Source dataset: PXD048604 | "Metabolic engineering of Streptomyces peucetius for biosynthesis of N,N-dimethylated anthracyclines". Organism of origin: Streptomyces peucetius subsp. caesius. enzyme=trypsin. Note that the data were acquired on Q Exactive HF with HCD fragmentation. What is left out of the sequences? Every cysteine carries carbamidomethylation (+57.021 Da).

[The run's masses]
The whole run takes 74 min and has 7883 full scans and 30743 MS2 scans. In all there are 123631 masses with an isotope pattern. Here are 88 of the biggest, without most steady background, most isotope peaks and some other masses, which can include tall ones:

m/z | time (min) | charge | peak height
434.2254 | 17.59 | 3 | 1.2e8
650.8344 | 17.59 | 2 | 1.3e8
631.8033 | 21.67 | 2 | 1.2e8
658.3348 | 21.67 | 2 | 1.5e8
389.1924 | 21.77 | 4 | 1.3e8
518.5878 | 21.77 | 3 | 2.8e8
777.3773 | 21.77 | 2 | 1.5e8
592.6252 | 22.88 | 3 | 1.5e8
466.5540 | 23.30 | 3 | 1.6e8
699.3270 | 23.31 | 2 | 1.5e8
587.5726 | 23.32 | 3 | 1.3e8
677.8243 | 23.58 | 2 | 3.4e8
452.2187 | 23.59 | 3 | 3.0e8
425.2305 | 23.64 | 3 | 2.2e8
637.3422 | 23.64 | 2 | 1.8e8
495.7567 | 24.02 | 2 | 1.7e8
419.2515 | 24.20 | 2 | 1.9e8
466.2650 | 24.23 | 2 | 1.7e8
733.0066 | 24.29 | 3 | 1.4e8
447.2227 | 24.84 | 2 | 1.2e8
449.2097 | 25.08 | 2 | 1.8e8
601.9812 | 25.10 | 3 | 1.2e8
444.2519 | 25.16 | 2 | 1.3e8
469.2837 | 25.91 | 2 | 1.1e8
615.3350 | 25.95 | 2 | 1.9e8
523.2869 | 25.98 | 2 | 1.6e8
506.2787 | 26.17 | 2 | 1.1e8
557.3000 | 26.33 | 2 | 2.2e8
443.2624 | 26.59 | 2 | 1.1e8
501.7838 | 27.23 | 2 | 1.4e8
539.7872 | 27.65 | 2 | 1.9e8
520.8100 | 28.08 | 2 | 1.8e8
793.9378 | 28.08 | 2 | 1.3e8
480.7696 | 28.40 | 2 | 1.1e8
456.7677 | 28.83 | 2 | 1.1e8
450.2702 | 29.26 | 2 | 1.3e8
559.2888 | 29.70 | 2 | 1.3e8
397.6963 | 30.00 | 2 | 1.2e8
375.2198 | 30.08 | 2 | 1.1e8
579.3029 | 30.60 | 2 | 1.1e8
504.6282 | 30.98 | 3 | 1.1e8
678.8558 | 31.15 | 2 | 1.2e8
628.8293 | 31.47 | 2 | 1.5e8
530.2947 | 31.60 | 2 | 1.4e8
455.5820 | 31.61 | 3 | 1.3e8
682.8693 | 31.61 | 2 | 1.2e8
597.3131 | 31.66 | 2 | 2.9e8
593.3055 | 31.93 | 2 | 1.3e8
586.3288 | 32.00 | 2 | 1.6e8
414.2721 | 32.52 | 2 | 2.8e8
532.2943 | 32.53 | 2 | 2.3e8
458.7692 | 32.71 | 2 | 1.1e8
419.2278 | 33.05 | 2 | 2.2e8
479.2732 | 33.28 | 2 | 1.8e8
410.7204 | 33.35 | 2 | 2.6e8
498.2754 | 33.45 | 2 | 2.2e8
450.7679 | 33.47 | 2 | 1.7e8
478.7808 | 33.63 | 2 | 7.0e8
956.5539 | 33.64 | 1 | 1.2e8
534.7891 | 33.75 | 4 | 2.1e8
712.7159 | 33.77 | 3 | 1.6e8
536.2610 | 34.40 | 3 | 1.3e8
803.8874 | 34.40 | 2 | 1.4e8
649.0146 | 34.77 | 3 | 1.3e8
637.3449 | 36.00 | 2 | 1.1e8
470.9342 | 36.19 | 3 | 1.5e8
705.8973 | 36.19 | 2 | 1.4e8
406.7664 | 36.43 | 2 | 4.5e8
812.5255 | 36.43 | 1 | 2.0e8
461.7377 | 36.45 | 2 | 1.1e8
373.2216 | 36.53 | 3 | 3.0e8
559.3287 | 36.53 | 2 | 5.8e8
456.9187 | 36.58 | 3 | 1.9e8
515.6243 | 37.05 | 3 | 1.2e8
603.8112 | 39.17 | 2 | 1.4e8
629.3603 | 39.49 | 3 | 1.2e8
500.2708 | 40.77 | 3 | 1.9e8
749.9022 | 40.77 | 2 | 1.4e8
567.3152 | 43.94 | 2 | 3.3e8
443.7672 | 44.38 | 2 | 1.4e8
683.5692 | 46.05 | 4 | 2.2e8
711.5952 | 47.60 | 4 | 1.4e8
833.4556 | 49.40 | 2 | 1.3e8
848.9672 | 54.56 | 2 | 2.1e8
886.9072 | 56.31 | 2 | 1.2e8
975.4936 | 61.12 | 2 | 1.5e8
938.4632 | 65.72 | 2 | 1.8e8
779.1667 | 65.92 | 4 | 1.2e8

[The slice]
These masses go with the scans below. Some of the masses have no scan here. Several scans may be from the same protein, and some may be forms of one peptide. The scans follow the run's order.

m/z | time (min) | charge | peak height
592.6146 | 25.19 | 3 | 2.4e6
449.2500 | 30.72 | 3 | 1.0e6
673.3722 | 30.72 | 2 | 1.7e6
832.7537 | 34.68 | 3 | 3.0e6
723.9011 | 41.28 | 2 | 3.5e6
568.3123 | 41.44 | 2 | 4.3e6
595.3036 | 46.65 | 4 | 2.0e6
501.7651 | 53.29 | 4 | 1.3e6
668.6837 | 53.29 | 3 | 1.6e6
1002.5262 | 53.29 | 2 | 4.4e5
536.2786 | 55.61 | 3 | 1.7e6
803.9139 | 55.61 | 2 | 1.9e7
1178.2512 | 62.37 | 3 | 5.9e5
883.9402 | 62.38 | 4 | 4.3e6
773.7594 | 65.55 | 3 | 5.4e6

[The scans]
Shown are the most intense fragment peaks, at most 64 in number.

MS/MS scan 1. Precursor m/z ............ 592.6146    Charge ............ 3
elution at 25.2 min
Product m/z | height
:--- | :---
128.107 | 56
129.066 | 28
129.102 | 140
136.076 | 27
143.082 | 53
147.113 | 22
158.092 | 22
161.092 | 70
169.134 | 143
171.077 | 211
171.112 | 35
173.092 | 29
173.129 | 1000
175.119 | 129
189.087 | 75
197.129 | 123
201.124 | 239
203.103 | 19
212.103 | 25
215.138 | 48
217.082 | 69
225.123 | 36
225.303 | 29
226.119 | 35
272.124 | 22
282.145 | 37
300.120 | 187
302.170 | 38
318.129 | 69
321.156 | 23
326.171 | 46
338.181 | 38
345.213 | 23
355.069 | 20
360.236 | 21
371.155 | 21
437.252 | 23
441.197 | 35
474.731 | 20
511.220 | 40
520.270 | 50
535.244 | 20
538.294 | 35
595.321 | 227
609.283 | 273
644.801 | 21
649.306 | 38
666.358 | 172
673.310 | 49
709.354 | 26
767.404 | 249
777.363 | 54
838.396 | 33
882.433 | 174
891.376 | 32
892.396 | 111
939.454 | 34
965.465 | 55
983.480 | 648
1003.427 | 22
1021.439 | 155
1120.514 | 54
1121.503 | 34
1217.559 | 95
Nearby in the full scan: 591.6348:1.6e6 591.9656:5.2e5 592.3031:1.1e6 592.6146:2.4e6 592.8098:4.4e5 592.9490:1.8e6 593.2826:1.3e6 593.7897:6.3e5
Top hit: STEIGAPVEDQECGKR 0.99
What each peak is: 158.092 = y1-NH3, 161.092 = a2, 171.077 = b2-H2O, 175.119 = y1, 189.087 = b2, 226.119 = internal GAP, 300.120 = b3-H2O, 318.129 = b3, 326.171 = internal PVE, 360.236 = y3, 441.197 = internal PVED, 511.220 = y8++, 520.270 = y4, 609.283 = y10++, 644.801 = y11++, 649.306 = y5, 673.310 = y12++, 777.363 = y6, 892.396 = y7, 1003.427 = y8-H2O, 1021.439 = y8, 1120.514 = y9, 1217.559 = y10
Probable co-eluting peptide: TVTDTAGTVYR/2 at m/z 592.30, with 201.124 = b2, 302.170 = b3, 338.181 = y2, 437.252 = y3, 595.321 = y5, 666.358 = y6, 767.404 = y7, 882.433 = y8, 983.480 = y9

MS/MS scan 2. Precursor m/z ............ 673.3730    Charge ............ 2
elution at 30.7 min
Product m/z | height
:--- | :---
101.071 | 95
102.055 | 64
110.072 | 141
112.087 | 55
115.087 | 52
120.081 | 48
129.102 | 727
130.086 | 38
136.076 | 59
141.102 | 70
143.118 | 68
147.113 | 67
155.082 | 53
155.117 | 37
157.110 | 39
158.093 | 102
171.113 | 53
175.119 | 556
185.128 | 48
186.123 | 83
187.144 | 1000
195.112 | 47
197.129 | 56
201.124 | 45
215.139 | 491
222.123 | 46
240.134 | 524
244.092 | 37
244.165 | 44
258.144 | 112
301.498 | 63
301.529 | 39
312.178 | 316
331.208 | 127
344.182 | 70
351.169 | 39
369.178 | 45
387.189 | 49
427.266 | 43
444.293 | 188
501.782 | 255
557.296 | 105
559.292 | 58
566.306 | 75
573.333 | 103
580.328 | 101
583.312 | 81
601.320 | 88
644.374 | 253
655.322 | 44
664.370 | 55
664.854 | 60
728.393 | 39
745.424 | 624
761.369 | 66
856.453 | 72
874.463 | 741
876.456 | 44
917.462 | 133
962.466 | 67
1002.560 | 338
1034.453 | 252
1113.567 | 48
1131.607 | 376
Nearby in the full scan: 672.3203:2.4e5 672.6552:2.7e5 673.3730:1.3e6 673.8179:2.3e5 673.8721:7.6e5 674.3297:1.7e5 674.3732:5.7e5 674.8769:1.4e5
Top hit: TLEKETAELGVR 0.99
What each peak is: 102.055 = imm(E), 112.087 = imm(R-NH3), 143.118 = internal LG-CO, 157.110 = y1-H2O, 158.093 = y1-NH3, 171.113 = internal LG, 175.119 = y1, 187.144 = a2, 197.129 = b2-H2O, 215.139 = b2, 240.134 = internal EK-H2O, 258.144 = internal EK, 331.208 = y3, 344.182 = b3, 369.178 = internal EKE-H2O, 387.189 = internal EKE, 427.266 = y4-NH3, 444.293 = y4, 501.782 = y9++, 557.296 = y10-H2O++, 566.306 = y10++, 573.333 = y5, 583.312 = b5-H2O, 601.320 = b5, 644.374 = y6, 664.370 = prec-H2O++, 664.854 = prec-NH3++, 728.393 = y7-NH3, 745.424 = y7, 856.453 = y8-H2O, 874.463 = y8, 1002.560 = y9, 1131.607 = y10

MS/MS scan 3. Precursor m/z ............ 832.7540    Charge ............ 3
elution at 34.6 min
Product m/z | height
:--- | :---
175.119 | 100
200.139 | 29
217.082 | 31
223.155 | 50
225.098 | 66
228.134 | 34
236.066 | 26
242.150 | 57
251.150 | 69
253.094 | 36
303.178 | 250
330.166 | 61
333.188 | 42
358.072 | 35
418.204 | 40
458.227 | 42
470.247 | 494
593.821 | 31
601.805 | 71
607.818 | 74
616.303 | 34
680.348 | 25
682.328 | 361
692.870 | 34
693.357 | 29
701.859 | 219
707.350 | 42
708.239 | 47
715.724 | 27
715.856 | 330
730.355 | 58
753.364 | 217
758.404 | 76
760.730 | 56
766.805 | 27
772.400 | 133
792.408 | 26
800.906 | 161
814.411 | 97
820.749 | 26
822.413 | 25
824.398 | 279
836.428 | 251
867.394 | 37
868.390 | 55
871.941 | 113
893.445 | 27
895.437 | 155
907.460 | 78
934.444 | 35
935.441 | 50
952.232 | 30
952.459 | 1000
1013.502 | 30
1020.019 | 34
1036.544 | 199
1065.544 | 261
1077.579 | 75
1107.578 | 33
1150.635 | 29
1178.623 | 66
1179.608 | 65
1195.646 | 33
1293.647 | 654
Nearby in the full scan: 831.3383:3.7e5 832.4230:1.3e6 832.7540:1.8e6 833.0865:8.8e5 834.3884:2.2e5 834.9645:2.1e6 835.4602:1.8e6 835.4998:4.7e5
Top hit: TDLQPRPIDAADHLGAAAPDHTGR as its M+1 isotope 0.99
What each peak is: 175.119 = y1, 217.082 = b2, 223.155 = internal HL-CO, 225.098 = internal DH-CO, 242.150 = internal LQ, 251.150 = internal HL, 253.094 = internal DH, 330.166 = b3, 333.188 = y3, 458.227 = b4, 470.247 = y4, 601.805 = y12++, 682.328 = y6, 715.856 = b13++, 730.355 = y15++, 753.364 = y7, 772.400 = b14++, 800.906 = b15++, 824.398 = y8, 836.428 = b16++, 871.941 = b17++, 895.437 = y9, 907.460 = b18++, 934.444 = y10-H2O, 935.441 = y10-NH3, 952.459 = y10, 1013.502 = b20++, 1036.544 = b9, 1065.544 = y11, 1107.578 = b10, 1178.623 = b11, 1293.647 = b12

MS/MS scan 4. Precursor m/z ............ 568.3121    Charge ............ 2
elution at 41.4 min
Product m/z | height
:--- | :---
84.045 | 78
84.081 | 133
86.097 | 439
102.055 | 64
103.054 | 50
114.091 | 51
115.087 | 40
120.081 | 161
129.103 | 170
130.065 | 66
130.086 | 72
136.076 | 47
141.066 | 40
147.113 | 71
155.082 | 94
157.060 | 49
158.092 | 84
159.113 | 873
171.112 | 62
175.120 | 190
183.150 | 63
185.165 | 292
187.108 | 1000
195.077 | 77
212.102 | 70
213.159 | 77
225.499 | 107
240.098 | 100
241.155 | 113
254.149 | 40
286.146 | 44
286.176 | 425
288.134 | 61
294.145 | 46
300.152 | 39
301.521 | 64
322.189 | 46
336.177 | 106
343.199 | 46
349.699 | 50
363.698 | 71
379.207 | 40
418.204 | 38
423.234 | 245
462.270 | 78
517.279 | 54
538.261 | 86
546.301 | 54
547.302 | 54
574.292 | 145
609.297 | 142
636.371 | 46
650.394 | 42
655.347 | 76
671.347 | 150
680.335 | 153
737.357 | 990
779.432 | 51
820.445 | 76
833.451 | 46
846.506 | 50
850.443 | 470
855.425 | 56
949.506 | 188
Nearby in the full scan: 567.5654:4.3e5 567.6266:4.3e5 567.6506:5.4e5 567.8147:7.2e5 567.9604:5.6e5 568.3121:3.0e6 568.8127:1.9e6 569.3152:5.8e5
Top hit: SVVLGAADTFR 0.99
What each peak is: 86.097 = imm(L/I), 120.081 = imm(F), 158.092 = y1-NH3, 159.113 = a2, 171.112 = internal LG, 175.120 = y1, 185.165 = internal VL-CO, 187.108 = b2, 213.159 = internal VL, 286.176 = b3, 322.189 = y2, 423.234 = y3, 538.261 = y4, 609.297 = y5, 680.335 = y6, 737.357 = y7, 850.443 = y8, 949.506 = y9

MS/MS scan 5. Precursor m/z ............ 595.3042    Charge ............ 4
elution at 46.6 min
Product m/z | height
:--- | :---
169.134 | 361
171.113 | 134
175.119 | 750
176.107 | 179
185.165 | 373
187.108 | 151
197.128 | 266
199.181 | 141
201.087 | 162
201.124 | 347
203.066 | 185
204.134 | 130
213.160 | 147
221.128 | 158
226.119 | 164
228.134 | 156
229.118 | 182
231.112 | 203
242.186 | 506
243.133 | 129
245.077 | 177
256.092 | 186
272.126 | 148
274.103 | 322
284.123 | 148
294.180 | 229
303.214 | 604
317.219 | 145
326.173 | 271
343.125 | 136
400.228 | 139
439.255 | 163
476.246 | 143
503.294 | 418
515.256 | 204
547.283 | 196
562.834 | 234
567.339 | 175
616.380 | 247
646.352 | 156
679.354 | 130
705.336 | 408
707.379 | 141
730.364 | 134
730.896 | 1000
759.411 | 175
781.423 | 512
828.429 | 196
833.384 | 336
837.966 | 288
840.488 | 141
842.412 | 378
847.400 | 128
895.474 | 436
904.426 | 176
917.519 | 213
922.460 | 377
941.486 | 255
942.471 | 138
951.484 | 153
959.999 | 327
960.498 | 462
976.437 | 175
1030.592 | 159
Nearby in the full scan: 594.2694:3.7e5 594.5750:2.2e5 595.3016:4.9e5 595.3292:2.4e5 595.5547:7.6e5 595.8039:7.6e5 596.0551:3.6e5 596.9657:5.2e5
Top hit: TGDSVEDITPERGYELLAEKR 0.99
What each peak is: 175.119 = y1, 256.092 = b3-H2O, 274.103 = b3, 303.214 = y2, 343.125 = b4-H2O, 503.294 = y4, 616.380 = y5, 730.896 = y12++, 781.423 = y13++, 837.966 = y14++, 840.488 = y7-H2O, 895.474 = y15++, 951.484 = y16-NH3++, 959.999 = y16++, 960.498 = y16++ isotope

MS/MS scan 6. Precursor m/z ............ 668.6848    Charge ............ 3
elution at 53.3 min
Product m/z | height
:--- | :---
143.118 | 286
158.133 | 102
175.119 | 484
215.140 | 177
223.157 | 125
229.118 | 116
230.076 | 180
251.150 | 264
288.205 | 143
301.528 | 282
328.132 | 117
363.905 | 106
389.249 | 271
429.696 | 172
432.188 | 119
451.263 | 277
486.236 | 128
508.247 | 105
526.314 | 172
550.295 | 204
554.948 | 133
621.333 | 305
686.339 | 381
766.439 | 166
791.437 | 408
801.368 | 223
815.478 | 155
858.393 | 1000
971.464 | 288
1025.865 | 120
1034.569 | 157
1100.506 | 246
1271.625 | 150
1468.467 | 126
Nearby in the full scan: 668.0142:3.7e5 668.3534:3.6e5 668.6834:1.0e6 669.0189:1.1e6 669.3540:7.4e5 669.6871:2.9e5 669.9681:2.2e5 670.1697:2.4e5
Top hit: LDLHAALGLELGDCHTIR 0.99
What each peak is: 175.119 = y1, 215.140 = internal TI, 223.157 = internal LH-CO, 229.118 = b2, 251.150 = internal LH, 288.205 = y2, 389.249 = y3, 429.696 = y7++, 486.236 = y8++, 526.314 = y4, 550.295 = b5, 554.948 = y15+++, 621.333 = b6, 686.339 = y5, 791.437 = b8, 801.368 = y6, 858.393 = y7, 971.464 = y8, 1100.506 = y9

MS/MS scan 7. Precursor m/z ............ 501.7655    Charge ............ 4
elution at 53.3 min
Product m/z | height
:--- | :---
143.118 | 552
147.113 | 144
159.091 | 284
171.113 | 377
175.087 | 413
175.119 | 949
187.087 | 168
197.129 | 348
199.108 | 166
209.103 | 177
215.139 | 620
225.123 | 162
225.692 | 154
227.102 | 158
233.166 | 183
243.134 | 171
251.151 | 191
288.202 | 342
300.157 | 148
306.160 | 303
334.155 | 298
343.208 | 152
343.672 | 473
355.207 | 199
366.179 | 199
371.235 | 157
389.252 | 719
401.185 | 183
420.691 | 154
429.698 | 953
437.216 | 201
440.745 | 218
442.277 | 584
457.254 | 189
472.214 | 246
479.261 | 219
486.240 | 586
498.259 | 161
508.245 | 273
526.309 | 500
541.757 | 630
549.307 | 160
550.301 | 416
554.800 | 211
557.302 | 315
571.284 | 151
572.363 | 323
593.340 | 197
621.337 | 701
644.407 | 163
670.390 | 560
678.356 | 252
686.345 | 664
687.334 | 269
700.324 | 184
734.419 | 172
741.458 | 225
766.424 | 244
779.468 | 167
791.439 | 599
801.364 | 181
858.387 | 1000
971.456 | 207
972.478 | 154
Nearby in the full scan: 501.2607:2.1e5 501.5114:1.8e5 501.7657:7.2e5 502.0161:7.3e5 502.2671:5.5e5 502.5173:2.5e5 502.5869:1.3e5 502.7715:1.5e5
The same neutral mass as scan 6, at another charge and at about the same time. Recurring here: scan 6's y2, y3, y4, y5, y6, y7, y7++ and y8++.
Top hit: LDLHAALGLELGDCHTIR 0.99
What each peak is: 143.118 = internal LG-CO, 171.113 = internal LG, 175.119 = y1, 197.129 = internal TI-H2O, 209.103 = internal HA, 215.139 = internal TI, 225.123 = internal LE-H2O, 243.134 = internal LE, 251.151 = internal LH, 288.202 = y2, 300.157 = internal GLE, 343.672 = y5++, 366.179 = internal DLH, 371.235 = y3-H2O, 389.252 = y3, 401.185 = y6++, 420.691 = y7-H2O++, 429.698 = y7++, 437.216 = internal DLHA, 479.261 = b4, 486.240 = y8++, 526.309 = y4, 541.757 = y9-H2O++, 550.301 = b5, 593.340 = b12-H2O++, 621.337 = b6, 686.345 = y5, 734.419 = b7, 791.439 = b8, 801.364 = y6, 858.387 = y7
Probable co-eluting peptide: RADEVEAWMASLK/3 at m/z 502.59, with 147.113 = y1, 472.214 = b4, 549.307 = y5, 571.284 = b5, 700.324 = b6

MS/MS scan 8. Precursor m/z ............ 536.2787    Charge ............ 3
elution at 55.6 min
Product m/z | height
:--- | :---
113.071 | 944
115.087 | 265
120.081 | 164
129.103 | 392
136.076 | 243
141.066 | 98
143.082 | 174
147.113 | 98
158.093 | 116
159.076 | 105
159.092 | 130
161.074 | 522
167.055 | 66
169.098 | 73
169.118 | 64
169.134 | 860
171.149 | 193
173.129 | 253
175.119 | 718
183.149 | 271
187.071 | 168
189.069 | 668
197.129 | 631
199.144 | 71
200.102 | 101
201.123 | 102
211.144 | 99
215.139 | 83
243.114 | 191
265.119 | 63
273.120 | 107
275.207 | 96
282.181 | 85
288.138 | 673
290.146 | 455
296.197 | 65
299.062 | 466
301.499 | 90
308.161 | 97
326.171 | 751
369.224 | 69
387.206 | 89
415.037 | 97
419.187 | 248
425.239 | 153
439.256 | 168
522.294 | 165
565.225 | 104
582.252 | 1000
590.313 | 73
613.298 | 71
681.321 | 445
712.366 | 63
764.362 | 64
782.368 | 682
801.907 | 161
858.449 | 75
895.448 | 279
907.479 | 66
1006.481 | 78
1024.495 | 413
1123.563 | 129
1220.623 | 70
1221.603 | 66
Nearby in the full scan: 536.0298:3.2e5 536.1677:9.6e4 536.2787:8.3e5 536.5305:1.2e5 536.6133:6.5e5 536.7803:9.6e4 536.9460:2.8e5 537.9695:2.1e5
Top hit: GMVVPVEITVYEDR 0.99
What each peak is: 136.076 = imm(Y), 158.093 = y1-NH3, 161.074 = a2, 169.134 = internal VP-CO, 171.149 = internal VV-CO, 173.129 = internal TV-CO, 175.119 = y1, 189.069 = b2, 197.129 = internal VP, 199.144 = internal VV, 201.123 = internal TV, 215.139 = internal IT, 273.120 = y2-NH3, 288.138 = b3, 290.146 = y2, 296.197 = internal VVP, 308.161 = internal PVE-H2O, 326.171 = internal PVE, 387.206 = b4, 419.187 = y3, 425.239 = internal VPVE, 439.256 = internal PVEI, 565.225 = y4-NH3, 582.252 = y4, 681.321 = y5, 712.366 = b7, 764.362 = y6-H2O, 782.368 = y6, 895.448 = y7, 1006.481 = y8-H2O, 1024.495 = y8, 1123.563 = y9, 1220.623 = y10

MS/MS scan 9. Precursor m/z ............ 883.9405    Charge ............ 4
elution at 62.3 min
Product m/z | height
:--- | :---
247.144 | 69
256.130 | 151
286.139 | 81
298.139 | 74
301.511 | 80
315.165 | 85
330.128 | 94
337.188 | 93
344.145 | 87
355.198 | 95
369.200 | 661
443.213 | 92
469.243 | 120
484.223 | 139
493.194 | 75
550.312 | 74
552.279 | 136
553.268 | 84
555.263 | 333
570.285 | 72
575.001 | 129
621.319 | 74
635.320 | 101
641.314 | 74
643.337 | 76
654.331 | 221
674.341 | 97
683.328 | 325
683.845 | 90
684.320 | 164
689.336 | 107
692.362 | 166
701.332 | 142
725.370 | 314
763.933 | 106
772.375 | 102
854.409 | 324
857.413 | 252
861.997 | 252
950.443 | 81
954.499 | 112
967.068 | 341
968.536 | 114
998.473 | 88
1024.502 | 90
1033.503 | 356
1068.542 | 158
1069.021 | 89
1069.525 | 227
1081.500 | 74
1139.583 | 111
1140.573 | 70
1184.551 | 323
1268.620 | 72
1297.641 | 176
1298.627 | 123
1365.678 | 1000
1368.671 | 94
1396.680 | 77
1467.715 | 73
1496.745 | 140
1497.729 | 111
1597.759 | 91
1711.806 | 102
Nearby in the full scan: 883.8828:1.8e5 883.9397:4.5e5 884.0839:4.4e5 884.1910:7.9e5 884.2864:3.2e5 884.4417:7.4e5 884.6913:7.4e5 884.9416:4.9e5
Top hit: AYKDTLYVDDLVAPGTVNTMPEATLEAVADHGR 0.99
What each peak is: 256.130 = internal PGT, 286.139 = internal VAD, 298.139 = internal PEA, 315.165 = internal TVN, 330.128 = internal VDD, 344.145 = internal DDL, 355.198 = internal PGTV, 369.200 = y3, 443.213 = internal VDDL, 469.243 = b8-NH3++, 484.223 = y4, 493.194 = internal YVDD, 555.263 = y5, 570.285 = y11++, 641.314 = internal PEATLE, 654.331 = y6, 674.341 = b6-H2O, 689.336 = y20+++, 692.362 = b6, 725.370 = y7, 854.409 = y8, 954.499 = b8, 1024.502 = y20-H2O++, 1033.503 = y20++, 1068.542 = y10, 1069.021 = y21++, 1069.525 = b9, 1139.583 = y11, 1184.551 = b10, 1268.620 = y12, 1297.641 = b11, 1365.678 = y13, 1396.680 = b12, 1467.715 = b13, 1597.759 = y15, 1711.806 = y16

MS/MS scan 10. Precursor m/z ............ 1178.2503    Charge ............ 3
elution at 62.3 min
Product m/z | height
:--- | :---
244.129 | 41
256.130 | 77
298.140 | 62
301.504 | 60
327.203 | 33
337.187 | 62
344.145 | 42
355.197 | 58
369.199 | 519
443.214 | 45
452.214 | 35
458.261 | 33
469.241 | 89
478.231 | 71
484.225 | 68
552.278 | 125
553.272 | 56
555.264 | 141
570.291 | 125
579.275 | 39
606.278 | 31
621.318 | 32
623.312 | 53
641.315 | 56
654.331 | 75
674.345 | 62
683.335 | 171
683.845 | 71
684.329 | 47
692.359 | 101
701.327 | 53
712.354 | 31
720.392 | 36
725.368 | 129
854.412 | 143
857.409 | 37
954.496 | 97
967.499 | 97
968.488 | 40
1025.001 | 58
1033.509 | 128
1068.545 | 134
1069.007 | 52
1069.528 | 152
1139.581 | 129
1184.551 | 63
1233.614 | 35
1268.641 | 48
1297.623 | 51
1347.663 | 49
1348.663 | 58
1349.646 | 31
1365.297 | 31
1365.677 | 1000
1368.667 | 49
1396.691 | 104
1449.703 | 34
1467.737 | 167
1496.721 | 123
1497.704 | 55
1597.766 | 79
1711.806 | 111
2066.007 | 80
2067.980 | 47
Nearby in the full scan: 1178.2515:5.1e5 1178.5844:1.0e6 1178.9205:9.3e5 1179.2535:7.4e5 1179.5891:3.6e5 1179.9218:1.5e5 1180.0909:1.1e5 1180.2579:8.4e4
The same neutral mass as scan 9, at another charge and at about the same time. The peaks in common include that scan's y11, y11++, y12, y13, y15, y16, y20++ and y21++.
Top hit: AYKDTLYVDDLVAPGTVNTMPEATLEAVADHGR 0.99
What each peak is: 244.129 = internal KD, 256.130 = internal PGT, 298.140 = internal PEA, 344.145 = internal DDL, 355.197 = internal PGTV, 369.199 = y3, 443.214 = internal VDDL, 458.261 = internal KDTL, 469.241 = b8-NH3++, 478.231 = b4, 484.225 = y4, 555.264 = y5, 570.291 = y11++, 579.275 = b5, 641.315 = internal PEATLE, 654.331 = y6, 674.345 = b6-H2O, 683.335 = y13++, 692.359 = b6, 725.368 = y7, 854.412 = y8, 954.496 = b8, 967.499 = y9, 968.488 = b18++, 1025.001 = y20-NH3++, 1033.509 = y20++, 1068.545 = y10, 1069.007 = y21++, 1069.528 = b9, 1139.581 = y11, 1184.551 = b10, 1268.641 = y12, 1297.623 = b11, 1347.663 = y13-H2O, 1348.663 = y13-NH3, 1365.677 = y13, 1396.691 = b12, 1467.737 = b13, 1496.721 = y14, 1597.766 = y15, 1711.806 = y16, 2066.007 = y20

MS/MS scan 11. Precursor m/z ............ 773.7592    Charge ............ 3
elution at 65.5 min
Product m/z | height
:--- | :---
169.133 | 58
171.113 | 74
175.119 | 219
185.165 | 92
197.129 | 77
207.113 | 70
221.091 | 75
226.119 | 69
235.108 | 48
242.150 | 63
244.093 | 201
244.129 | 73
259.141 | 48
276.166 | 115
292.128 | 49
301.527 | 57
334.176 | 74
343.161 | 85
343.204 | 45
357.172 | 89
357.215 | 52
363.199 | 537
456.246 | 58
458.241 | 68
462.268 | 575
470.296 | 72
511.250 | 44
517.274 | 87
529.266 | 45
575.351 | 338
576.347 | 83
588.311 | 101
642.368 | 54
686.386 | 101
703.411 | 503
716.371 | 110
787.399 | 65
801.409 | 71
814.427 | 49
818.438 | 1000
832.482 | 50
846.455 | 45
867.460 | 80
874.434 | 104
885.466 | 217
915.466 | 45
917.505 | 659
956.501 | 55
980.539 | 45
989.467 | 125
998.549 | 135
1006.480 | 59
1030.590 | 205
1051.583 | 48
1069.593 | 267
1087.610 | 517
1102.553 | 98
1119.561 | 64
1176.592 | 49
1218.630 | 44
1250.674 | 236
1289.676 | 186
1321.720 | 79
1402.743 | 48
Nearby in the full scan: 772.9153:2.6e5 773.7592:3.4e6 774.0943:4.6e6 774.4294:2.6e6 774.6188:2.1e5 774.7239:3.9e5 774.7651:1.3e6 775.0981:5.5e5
Top hit: DKILTADGALAYGLVDQIVSTR 0.99
What each peak is: 171.113 = internal GL, 175.119 = y1, 207.113 = internal AY-CO, 221.091 = internal YG, 226.119 = b2-H2O, 235.108 = internal AY, 242.150 = internal QI, 244.093 = internal DQ, 244.129 = b2, 259.141 = y2-NH3, 276.166 = y2, 292.128 = internal AYG, 334.176 = internal YGL, 343.161 = internal VDQ, 343.204 = y6-H2O++, 357.215 = b3, 363.199 = y3, 456.246 = internal LVDQ, 462.268 = y4, 470.296 = b4, 575.351 = y5, 686.386 = y6-NH3, 703.411 = y6, 801.409 = y7-NH3, 814.427 = b8, 818.438 = y7, 867.460 = b9-H2O, 885.466 = b9, 917.505 = y8, 980.539 = b10-H2O, 998.549 = b10, 1030.590 = y9, 1051.583 = b11-H2O, 1069.593 = b11, 1087.610 = y10, 1250.674 = y11, 1289.676 = b13, 1321.720 = y12
Probable co-eluting peptide: FPVLFGGQCLVLDSAQAAEAAR/3 at m/z 774.07, with 517.274 = y5, 588.311 = y6, 716.371 = y7, 846.455 = b8, 874.434 = y9, 989.467 = y10, 1006.480 = b9, 1102.553 = y11, 1119.561 = b10, 1218.630 = b11

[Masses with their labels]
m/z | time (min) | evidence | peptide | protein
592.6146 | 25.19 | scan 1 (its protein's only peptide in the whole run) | STEIGAPVEDQECGKR | XRE family transcriptional regulator (A0ABY6IC70) (rests on one peptide)
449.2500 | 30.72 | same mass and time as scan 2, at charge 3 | TLEKETAELGVR | -
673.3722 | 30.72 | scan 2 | TLEKETAELGVR | -
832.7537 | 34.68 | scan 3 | TDLQPRPIDAADHLGAAAPDHTGR as its M+1 isotope | -
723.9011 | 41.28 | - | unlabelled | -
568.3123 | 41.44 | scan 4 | SVVLGAADTFR | ftsY
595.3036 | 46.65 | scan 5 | TGDSVEDITPERGYELLAEKR | topA
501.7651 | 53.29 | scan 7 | LDLHAALGLELGDCHTIR | -
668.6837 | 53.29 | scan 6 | LDLHAALGLELGDCHTIR | -
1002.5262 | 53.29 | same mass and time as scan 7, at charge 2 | LDLHAALGLELGDCHTIR | -
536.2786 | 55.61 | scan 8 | GMVVPVEITVYEDR | rplK
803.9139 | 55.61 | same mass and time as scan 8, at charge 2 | GMVVPVEITVYEDR | rplK
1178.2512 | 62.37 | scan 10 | AYKDTLYVDDLVAPGTVNTMPEATLEAVADHGR | -
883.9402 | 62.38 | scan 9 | AYKDTLYVDDLVAPGTVNTMPEATLEAVADHGR | -
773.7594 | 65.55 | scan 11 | DKILTADGALAYGLVDQIVSTR | -